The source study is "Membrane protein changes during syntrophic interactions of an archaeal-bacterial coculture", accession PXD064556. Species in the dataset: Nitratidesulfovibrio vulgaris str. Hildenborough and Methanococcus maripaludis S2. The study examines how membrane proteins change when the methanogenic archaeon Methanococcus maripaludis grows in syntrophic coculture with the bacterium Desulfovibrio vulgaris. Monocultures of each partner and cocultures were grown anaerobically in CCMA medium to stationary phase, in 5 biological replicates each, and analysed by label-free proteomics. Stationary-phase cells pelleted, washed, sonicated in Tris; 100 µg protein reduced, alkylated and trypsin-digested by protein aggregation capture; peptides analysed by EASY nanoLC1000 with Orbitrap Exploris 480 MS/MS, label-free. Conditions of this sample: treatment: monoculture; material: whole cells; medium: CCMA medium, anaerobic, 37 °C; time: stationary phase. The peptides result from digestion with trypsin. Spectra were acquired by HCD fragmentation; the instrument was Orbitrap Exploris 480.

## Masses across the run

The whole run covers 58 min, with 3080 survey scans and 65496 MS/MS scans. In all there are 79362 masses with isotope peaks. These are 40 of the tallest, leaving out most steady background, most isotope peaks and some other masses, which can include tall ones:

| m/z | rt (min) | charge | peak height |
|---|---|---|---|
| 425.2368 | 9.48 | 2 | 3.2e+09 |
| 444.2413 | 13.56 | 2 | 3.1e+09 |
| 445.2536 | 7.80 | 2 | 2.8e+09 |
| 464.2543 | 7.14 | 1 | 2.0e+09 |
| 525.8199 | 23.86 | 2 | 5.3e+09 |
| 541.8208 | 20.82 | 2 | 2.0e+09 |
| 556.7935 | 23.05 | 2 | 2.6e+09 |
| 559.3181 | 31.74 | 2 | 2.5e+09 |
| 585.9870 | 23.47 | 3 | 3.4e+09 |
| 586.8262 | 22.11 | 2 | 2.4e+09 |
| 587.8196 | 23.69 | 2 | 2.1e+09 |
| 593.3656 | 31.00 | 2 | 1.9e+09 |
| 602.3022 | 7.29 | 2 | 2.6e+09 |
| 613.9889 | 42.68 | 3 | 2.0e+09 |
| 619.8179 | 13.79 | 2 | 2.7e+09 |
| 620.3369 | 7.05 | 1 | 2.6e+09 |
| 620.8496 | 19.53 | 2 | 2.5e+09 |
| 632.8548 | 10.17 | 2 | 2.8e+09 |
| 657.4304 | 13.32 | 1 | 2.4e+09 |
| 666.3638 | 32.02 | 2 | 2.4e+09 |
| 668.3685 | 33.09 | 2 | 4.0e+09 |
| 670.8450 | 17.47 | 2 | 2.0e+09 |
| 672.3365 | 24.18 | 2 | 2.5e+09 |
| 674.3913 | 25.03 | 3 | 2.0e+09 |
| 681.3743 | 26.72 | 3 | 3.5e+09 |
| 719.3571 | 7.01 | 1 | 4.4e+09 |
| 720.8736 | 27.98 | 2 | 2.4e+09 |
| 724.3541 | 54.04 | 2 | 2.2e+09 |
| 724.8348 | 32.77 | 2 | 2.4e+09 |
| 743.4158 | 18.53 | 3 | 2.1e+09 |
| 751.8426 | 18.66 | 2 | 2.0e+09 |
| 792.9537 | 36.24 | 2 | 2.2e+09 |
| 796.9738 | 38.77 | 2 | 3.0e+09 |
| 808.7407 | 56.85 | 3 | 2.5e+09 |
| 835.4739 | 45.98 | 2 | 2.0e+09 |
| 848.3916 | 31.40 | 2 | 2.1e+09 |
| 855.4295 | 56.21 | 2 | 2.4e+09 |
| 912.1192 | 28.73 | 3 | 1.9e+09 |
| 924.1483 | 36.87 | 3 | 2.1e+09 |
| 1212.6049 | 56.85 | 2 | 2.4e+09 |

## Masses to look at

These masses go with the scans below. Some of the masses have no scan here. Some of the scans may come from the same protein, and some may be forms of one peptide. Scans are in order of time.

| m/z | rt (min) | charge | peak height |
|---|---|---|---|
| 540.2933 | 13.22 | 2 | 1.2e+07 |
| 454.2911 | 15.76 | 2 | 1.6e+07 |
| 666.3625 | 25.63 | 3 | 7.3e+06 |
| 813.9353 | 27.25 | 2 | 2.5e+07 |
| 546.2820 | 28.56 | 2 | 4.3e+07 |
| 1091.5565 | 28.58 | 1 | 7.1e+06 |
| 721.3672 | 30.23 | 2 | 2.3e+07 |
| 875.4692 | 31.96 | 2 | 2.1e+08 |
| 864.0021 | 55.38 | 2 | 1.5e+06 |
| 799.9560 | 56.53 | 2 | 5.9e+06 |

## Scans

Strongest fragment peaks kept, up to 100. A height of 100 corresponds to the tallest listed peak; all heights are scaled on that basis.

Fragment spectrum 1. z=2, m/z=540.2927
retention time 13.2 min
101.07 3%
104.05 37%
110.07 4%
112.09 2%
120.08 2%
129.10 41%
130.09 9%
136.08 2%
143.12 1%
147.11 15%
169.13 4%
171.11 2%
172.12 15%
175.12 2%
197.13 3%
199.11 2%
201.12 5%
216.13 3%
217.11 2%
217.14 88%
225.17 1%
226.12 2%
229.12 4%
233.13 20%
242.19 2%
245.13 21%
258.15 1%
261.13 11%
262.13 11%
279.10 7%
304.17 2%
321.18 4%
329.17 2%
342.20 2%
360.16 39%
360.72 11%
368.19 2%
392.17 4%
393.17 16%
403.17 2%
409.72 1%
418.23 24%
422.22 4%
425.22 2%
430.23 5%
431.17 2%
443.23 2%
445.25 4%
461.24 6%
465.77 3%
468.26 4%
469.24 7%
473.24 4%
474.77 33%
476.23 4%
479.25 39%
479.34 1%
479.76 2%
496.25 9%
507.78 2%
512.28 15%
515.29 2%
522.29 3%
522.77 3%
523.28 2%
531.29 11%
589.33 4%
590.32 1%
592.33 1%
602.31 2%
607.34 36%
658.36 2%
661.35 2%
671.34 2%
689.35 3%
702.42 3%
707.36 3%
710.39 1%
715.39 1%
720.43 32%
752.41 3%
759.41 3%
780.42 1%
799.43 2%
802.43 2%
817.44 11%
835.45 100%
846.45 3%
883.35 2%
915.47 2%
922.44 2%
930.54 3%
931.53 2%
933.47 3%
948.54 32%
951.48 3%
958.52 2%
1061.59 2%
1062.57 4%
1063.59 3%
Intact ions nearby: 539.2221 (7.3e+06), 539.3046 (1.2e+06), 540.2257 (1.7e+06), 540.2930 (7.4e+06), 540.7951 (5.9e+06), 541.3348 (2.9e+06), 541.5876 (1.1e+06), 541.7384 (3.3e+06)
Assigned peaks:
Imm-M: 104.05
y1-H2O+: 129.10
y1-NH3+: 130.09
y1+: 147.11
int. LD-CO: 201.12
y2-H2O+: 216.13
a2+: 217.14
int. LD: 229.12
int. LK: 242.19
b2+: 245.13
y6++: 304.17
y3+: 321.18
int. LDL: 342.20
b3+: 360.16
y7++: 360.72
y8-NH3++: 409.72
y8++: 418.23
y4+: 422.22
a4+: 445.25
y5-H2O+: 461.24
y9-H2O++: 465.77
b4+: 473.24
y9++: 474.77
y5+: 479.25
prec-H2O++: 531.29
y6-H2O+: 589.33
y6+: 607.34
b6+: 658.36
y7-H2O+: 702.42
y7+: 720.43
b7+: 759.41
y8-H2O+: 817.44
y8+: 835.45
b8+: 846.45
b9-H2O+: 915.47
b9+: 933.47
y9+: 948.54
Rank 1: MLDLKGTSSK
Estimated confidence: secure, 99%
Protein: Conserved hypothetical archaeal protein (MMP0311, Q6M0G0)

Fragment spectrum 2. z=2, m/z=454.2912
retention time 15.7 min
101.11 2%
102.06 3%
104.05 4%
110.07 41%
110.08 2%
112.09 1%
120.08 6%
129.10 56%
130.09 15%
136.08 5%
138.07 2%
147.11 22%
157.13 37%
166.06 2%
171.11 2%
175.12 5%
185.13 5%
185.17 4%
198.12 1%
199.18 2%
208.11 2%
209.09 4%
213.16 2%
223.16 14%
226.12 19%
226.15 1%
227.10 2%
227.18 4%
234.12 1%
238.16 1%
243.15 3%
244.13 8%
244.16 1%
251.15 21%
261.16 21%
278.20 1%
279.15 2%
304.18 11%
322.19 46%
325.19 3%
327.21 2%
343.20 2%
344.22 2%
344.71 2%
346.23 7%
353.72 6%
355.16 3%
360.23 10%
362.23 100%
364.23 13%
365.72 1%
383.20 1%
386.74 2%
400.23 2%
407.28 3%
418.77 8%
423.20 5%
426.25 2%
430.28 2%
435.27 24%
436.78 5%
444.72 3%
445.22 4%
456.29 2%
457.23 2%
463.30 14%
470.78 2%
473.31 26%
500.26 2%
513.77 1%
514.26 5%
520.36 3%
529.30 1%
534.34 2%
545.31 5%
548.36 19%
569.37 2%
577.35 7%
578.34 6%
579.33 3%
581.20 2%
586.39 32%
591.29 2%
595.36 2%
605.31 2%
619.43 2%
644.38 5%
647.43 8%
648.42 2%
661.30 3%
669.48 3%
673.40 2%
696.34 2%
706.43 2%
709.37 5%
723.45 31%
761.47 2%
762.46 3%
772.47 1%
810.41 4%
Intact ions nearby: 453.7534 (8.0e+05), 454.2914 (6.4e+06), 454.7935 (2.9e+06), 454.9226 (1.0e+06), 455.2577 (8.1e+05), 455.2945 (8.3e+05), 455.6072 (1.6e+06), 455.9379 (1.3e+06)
Assigned peaks:
Imm-K: 101.11
Imm-H: 110.07
y1-H2O+: 129.10
y1-NH3+: 130.09
y1+: 147.11
a2+: 157.13
b2+: 185.13
int. LV-CO: 185.17
int. IL-CO: 199.18
int. LV: 213.16
int. IH-CO: 223.16
int. IL: 227.18
y2-H2O+: 243.15
y2-NH3+: 244.13
int. IH: 251.15
y2+: 261.16
b3-H2O+: 304.18
b3+: 322.19
int. LVN: 327.21
y3-NH3+: 343.20
y6-NH3++: 353.72
y3+: 360.23
y6++: 362.23
int. IHI: 364.23
a4+: 407.28
y7++: 418.77
b4+: 435.27
y4-NH3+: 456.29
int. HILV: 463.30
y4+: 473.31
a5+: 520.36
b5+: 548.36
y5-NH3+: 569.37
y5+: 586.39
a6+: 619.43
b6+: 647.43
y6-NH3+: 706.43
y6+: 723.45
b7+: 761.47
Rank 1: AIHILVNK
Estimated confidence: secure, 99%
Protein: Conserved hypothetical archaeal protein (MMP0311, Q6M0G0)

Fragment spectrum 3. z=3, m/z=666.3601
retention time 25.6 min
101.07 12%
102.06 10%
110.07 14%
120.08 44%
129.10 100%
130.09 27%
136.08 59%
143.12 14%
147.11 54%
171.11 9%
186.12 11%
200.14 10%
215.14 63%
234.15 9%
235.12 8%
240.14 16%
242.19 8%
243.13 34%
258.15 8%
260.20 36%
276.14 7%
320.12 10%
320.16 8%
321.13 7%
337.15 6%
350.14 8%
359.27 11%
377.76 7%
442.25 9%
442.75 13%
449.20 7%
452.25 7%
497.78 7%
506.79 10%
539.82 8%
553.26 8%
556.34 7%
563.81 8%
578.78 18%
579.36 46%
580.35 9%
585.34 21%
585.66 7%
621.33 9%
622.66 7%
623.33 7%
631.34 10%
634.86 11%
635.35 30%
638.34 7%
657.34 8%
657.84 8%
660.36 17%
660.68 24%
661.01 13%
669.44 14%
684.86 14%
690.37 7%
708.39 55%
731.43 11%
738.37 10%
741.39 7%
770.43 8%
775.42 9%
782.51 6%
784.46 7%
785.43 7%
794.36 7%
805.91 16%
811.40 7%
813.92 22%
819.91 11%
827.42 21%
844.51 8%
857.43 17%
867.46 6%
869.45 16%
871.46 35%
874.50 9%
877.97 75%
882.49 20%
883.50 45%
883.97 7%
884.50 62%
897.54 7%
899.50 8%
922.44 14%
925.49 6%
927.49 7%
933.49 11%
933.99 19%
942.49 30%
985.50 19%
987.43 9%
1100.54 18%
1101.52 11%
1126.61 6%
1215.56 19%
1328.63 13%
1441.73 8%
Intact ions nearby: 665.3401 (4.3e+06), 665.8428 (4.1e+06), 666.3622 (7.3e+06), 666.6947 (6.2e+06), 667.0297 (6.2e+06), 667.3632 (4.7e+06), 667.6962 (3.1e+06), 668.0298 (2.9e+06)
Assigned peaks:
Imm-E: 102.06
y1-H2O+: 129.10
y1-NH3+: 130.09
Imm-Y: 136.08
y1+: 147.11
int. KG: 186.12
a2+: 215.14
int. EK-H2O: 240.14
y2-H2O+: 242.19
b2+: 243.13
int. EK: 258.15
y2+: 260.20
int. GYV: 320.16
int. YEG: 350.14
y3+: 359.27
b9-H2O++: 497.78
b9++: 506.79
b5+: 556.34
b10++: 563.81
y5+: 579.36
prec-H2O+++: 660.36
prec-NH3+++: 660.68
b6+: 669.44
y6-H2O+: 690.37
y6+: 708.39
b13++: 738.37
b7+: 782.51
b14-NH3++: 811.40
y14++: 813.92
b14++: 819.91
b15++: 869.45
y7+: 871.46
y15++: 877.97
b8+: 897.54
y16-H2O++: 933.49
y16-NH3++: 933.99
y16++: 942.49
y8+: 985.50
y9+: 1100.54
b10+: 1126.61
y10+: 1215.56
y11+: 1328.63
y12+: 1441.73
Rank 1: IEKGKLLDDNYEGYVLK
Estimated confidence: favoured, 65%
Runners-up: IEKGKLIDDNYEGYVLK (outside chance, 30%)
Mass alone cannot separate the I and L versions.
Protein: Conserved hypothetical archaeal protein (MMP0311, Q6M0G0)

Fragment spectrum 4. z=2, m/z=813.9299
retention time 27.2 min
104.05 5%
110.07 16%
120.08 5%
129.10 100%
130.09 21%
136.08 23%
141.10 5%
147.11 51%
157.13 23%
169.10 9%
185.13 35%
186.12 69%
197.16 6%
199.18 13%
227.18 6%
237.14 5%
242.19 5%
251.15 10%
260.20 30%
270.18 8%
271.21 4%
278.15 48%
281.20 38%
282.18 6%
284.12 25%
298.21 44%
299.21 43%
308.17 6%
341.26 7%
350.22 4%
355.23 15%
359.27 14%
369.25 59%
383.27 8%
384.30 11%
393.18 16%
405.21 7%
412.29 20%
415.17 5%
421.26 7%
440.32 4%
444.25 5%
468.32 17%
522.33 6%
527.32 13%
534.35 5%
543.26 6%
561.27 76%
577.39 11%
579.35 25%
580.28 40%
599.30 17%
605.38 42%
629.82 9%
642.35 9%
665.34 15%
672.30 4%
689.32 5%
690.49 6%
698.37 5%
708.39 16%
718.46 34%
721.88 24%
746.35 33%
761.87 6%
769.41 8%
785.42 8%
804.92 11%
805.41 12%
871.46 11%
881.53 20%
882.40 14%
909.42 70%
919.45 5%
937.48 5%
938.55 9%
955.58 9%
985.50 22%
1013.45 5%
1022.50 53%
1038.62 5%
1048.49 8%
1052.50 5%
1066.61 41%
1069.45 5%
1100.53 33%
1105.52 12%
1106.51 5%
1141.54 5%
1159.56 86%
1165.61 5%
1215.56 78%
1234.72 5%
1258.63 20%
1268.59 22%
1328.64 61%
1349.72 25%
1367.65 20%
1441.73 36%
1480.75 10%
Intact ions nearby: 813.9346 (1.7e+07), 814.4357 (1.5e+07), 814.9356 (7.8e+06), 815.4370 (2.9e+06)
Assigned peaks:
y1-H2O+: 129.10
y1-NH3+: 130.09
Imm-Y: 136.08
y1+: 147.11
b2-NH3+: 169.10
b2+: 186.12
y2-H2O+: 242.19
y2+: 260.20
a3+: 271.21
b3-H2O+: 281.20
b3+: 299.21
y3-H2O+: 341.26
y3+: 359.27
a4+: 384.30
b4+: 412.29
y4+: 522.33
b5+: 527.32
y5+: 579.35
b6+: 642.35
y6+: 708.39
y13++: 785.42
prec-H2O++: 804.92
prec-NH3++: 805.41
y7+: 871.46
b8+: 919.45
y8+: 985.50
b9+: 1048.49
y9+: 1100.53
b10+: 1105.52
y10+: 1215.56
b11+: 1268.59
y11+: 1328.64
b12+: 1367.65
y12+: 1441.73
Rank 1: GKLLDDNYEGYVLK
Estimated confidence: favoured, 65%
Runners-up: GKLIDDNYEGYVLK (outside chance, 30%)
Mass alone cannot separate the I and L versions.
Protein: Conserved hypothetical archaeal protein (MMP0311, Q6M0G0)
Probably mixed in: AIIAVHLYGQPADMK [z=2] - b2+ 185.13, y2+ 278.15, b3+ 298.21, b4+ 369.25, y3+ 393.18, b5+ 468.32, y5+ 561.27, b6+ 605.38, b7+ 718.46, y7+ 746.35, b8+ 881.53, y8+ 909.42, b9+ 938.55, y9+ 1022.50, b10+ 1066.61, y10+ 1159.56, y11+ 1258.63, b13+ 1349.72

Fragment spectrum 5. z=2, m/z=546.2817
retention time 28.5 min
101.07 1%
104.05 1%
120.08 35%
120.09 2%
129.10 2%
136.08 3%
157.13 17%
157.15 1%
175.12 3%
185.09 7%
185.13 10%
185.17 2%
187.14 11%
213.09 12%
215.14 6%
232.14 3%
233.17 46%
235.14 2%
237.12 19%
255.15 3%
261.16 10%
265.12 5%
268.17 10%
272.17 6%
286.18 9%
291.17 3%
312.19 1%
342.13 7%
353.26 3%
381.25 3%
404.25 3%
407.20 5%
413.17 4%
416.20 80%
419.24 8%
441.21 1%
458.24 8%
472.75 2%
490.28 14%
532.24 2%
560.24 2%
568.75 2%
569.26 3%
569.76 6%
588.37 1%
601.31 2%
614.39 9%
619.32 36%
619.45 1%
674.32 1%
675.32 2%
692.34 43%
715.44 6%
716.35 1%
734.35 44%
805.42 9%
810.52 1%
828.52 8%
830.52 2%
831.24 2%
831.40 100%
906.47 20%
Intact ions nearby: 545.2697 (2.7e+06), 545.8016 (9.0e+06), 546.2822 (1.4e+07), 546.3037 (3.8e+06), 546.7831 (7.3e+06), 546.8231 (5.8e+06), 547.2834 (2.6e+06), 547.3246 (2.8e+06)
Assigned peaks:
Imm-F: 120.08
y1+: 175.12
int. PD-CO: 185.09
int. PD: 213.09
a2+: 233.17
y2-NH3+: 255.15
b2+: 261.16
y2+: 272.17
int. PDE: 342.13
y7-H2O++: 407.20
int. PDEA: 413.17
y7++: 416.20
y3+: 419.24
y8++: 472.75
y4+: 490.28
int. PDEAF: 560.24
y5-H2O+: 601.31
y5+: 619.32
y6+: 734.35
y7+: 831.40
Rank 1: FLPDEAFPR
Estimated confidence: secure, 99%
Protein: Conserved hypothetical archaeal protein (MMP0311, Q6M0G0)
Probably mixed in: AITIFSPEGR [z=2] - b2+ 185.13, y2+ 232.14, b3+ 286.18, y4+ 458.24, y6+ 692.34, y7+ 805.42, y8+ 906.47

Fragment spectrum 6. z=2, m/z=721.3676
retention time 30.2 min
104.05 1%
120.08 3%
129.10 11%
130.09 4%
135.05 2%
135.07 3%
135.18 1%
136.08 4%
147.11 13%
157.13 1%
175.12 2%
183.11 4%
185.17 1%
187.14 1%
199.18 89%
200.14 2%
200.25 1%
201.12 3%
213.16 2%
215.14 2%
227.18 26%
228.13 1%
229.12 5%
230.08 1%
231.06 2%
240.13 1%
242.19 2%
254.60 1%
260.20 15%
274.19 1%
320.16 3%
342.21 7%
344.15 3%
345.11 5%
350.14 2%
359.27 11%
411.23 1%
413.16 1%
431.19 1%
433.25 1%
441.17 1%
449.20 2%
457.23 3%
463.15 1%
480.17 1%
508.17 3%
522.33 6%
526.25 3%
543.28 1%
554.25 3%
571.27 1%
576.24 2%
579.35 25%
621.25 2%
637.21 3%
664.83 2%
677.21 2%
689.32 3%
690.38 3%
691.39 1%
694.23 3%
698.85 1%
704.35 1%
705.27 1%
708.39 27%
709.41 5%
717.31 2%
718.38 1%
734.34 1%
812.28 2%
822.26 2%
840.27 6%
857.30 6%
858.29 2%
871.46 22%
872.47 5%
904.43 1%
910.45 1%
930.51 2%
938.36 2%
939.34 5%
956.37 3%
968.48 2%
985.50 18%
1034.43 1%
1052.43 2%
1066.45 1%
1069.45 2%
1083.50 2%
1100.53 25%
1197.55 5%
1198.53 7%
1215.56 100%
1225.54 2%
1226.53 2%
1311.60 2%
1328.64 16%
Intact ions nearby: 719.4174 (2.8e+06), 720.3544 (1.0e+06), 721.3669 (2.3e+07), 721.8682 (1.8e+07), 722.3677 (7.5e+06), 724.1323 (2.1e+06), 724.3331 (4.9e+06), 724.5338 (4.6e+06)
Assigned peaks:
y1-H2O+: 129.10
y1-NH3+: 130.09
Imm-Y: 136.08
y1+: 147.11
int. VL-CO: 185.17
a2+: 199.18
int. LD-CO: 201.12
int. VL: 213.16
b2+: 227.18
int. LD: 229.12
int. DN: 230.08
int. DD: 231.06
y2-H2O+: 242.19
y2+: 260.20
int. GYV: 320.16
b3+: 342.21
int. LDD: 344.15
int. DDN: 345.11
int. YEG: 350.14
y3+: 359.27
int. GYVL: 433.25
int. EGYV: 449.20
b4+: 457.23
int. DDNY: 508.17
y4+: 522.33
a5+: 543.28
b5-NH3+: 554.25
b5+: 571.27
y5+: 579.35
y11++: 664.83
y6-H2O+: 690.38
y6+: 708.39
b6-NH3+: 717.31
b6+: 734.34
y7+: 871.46
y8-NH3+: 968.48
y8+: 985.50
b9-NH3+: 1066.45
y9-NH3+: 1083.50
y9+: 1100.53
y10-H2O+: 1197.55
y10-NH3+: 1198.53
y10+: 1215.56
y11-NH3+: 1311.60
y11+: 1328.64
Rank 1: LLDDNYEGYVLK
Estimated confidence: favoured, 65%
Runners-up: LIDDNYEGYVLK (outside chance, 30%)
Mass alone cannot separate the I and L versions.
Protein: Conserved hypothetical archaeal protein (MMP0311, Q6M0G0)

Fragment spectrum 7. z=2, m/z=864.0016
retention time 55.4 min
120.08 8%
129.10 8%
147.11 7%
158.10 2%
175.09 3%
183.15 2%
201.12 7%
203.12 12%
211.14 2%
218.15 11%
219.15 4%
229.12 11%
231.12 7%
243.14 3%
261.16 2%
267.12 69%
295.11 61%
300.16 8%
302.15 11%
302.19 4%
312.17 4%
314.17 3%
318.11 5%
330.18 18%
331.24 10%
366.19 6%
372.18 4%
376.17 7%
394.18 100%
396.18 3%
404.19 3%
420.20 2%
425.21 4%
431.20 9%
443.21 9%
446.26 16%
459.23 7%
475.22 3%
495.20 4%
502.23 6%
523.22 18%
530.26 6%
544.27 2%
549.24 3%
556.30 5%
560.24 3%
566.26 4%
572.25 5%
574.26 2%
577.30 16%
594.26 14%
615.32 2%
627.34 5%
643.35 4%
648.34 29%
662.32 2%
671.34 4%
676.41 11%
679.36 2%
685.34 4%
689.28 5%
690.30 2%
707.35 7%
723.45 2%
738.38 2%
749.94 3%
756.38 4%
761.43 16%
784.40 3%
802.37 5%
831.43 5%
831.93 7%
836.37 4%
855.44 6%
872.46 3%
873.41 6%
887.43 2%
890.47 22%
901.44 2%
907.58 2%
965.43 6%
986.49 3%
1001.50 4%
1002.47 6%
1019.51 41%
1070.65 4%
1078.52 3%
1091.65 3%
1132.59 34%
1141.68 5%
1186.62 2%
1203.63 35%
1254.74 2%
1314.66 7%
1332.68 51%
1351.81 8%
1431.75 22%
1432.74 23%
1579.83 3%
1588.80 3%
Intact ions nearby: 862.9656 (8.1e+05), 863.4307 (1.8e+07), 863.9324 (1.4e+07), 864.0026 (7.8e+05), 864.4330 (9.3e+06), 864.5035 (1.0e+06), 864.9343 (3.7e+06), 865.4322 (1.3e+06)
Relative to scan 2, this peptide measures about 819.42 Da heavier. Recurring here: that scan's y1+, y2+ and y6+.
Assigned peaks:
Imm-F: 120.08
y1-H2O+: 129.10
y1+: 147.11
a2+: 201.12
b2+: 229.12
y2+: 261.16
y12++: 676.41
y6+: 723.45
y13++: 749.94
y8+: 907.58
y9+: 1070.65
y10+: 1141.68
y11+: 1254.74
y12+: 1351.81
Rank 1: DIFPLAYAIHILVNK
Estimated confidence: probable, 90%
Protein: Conserved hypothetical archaeal protein (MMP0311, Q6M0G0)
Probably mixed in: M(+15.99)FVEALEEIAMDIAK [z=2] - y2+ 218.15, b2+ 295.11, y3+ 331.24, b3+ 394.18, y4+ 446.26, b4+ 523.22, y5+ 577.30, b5+ 594.26, y6+ 648.34, b6+ 707.35, y7+ 761.43, y8+ 890.47, b8+ 965.43, y9+ 1019.51, b9+ 1078.52, y10+ 1132.59, y11+ 1203.63, y12+ 1332.68, y13+ 1431.75

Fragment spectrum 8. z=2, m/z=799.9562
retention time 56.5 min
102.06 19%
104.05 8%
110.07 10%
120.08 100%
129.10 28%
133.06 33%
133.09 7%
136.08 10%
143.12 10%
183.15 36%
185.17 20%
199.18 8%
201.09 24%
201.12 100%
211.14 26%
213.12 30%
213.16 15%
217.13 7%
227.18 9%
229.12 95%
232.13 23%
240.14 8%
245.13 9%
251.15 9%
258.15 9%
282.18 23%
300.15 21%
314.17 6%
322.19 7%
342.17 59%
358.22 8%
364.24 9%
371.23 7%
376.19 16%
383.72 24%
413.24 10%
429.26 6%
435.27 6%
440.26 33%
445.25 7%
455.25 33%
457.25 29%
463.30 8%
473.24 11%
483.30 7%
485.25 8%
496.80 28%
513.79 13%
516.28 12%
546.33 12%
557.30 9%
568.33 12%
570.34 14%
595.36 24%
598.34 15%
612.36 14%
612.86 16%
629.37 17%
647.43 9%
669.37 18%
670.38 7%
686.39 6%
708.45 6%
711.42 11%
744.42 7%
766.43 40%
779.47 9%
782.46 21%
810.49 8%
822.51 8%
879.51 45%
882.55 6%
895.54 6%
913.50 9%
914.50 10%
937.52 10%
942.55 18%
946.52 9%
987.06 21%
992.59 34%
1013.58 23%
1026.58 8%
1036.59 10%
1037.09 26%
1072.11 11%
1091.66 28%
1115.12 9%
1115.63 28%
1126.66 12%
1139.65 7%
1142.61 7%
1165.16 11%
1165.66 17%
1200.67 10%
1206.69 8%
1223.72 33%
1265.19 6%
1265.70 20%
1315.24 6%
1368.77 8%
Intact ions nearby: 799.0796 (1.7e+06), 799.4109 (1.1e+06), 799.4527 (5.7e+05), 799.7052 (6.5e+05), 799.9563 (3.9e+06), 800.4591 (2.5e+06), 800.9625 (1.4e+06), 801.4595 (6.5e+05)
Compared with scan 7, the neutral mass is about 128.09 Da lighter. The peaks in common include scan 7's b2+. Shifted by that mass: that scan's y2+ to 133.06 (y1+ here), y6+ to 595.36 (y5+ here), y8+ to 779.47 (y7+ here), y9+ to 942.55 (y8+ here), y10+ to 1013.58 (y9+ here).
Assigned peaks:
Imm-H: 110.07
Imm-F: 120.08
y1+: 133.06
Imm-Y: 136.08
a2+: 201.12
b2+: 229.12
y2+: 232.13
int. PLA: 282.18
int. AIH: 322.19
int. IFP: 358.22
int. IHI: 364.24
b3+: 376.19
int. AIHI: 435.27
a4+: 445.25
int. HILV: 463.30
b4+: 473.24
int. YAIH: 485.25
int. PLAYA: 516.28
y5+: 595.36
y11++: 612.36
y11++ isotope: 612.86
int. PLAYAI: 629.37
y6+: 708.45
y7+: 779.47
y8+: 942.55
y9+: 1013.58
y10+: 1126.66
y11-NH3+: 1206.69
y11+: 1223.72
Rank 1: DIFPLAYAIHILVN
Estimated confidence: secure, 99%
Protein: Conserved hypothetical archaeal protein (MMP0311, Q6M0G0)

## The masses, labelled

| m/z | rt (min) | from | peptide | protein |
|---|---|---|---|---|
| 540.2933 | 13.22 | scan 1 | MLDLKGTSSK | Conserved hypothetical archaeal protein (Q6M0G0) |
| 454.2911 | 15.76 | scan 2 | AIHILVNK | Conserved hypothetical archaeal protein (Q6M0G0) |
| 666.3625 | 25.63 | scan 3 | IEKGKLLDDNYEGYVLK (I or L uncertain) | Conserved hypothetical archaeal protein (Q6M0G0) |
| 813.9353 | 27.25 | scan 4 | GKLLDDNYEGYVLK (I or L uncertain) | Conserved hypothetical archaeal protein (Q6M0G0) |
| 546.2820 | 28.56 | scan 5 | FLPDEAFPR | Conserved hypothetical archaeal protein (Q6M0G0) |
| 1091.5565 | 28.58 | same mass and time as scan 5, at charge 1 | FLPDEAFPR | Conserved hypothetical archaeal protein (Q6M0G0) |
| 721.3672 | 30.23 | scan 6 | LLDDNYEGYVLK (I or L uncertain) | Conserved hypothetical archaeal protein (Q6M0G0) |
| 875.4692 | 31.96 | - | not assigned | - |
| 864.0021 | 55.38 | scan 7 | DIFPLAYAIHILVNK | Conserved hypothetical archaeal protein (Q6M0G0) |
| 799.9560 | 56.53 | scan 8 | DIFPLAYAIHILVN | Conserved hypothetical archaeal protein (Q6M0G0) |

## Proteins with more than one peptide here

- Scans 1, 2, 3, 4, 5, 6, 7 and 8: 8 peptides of Conserved hypothetical archaeal protein (MMP0311, Q6M0G0). These scans cover residues 1-25, 40-56 and 119-127 of its 127 residues.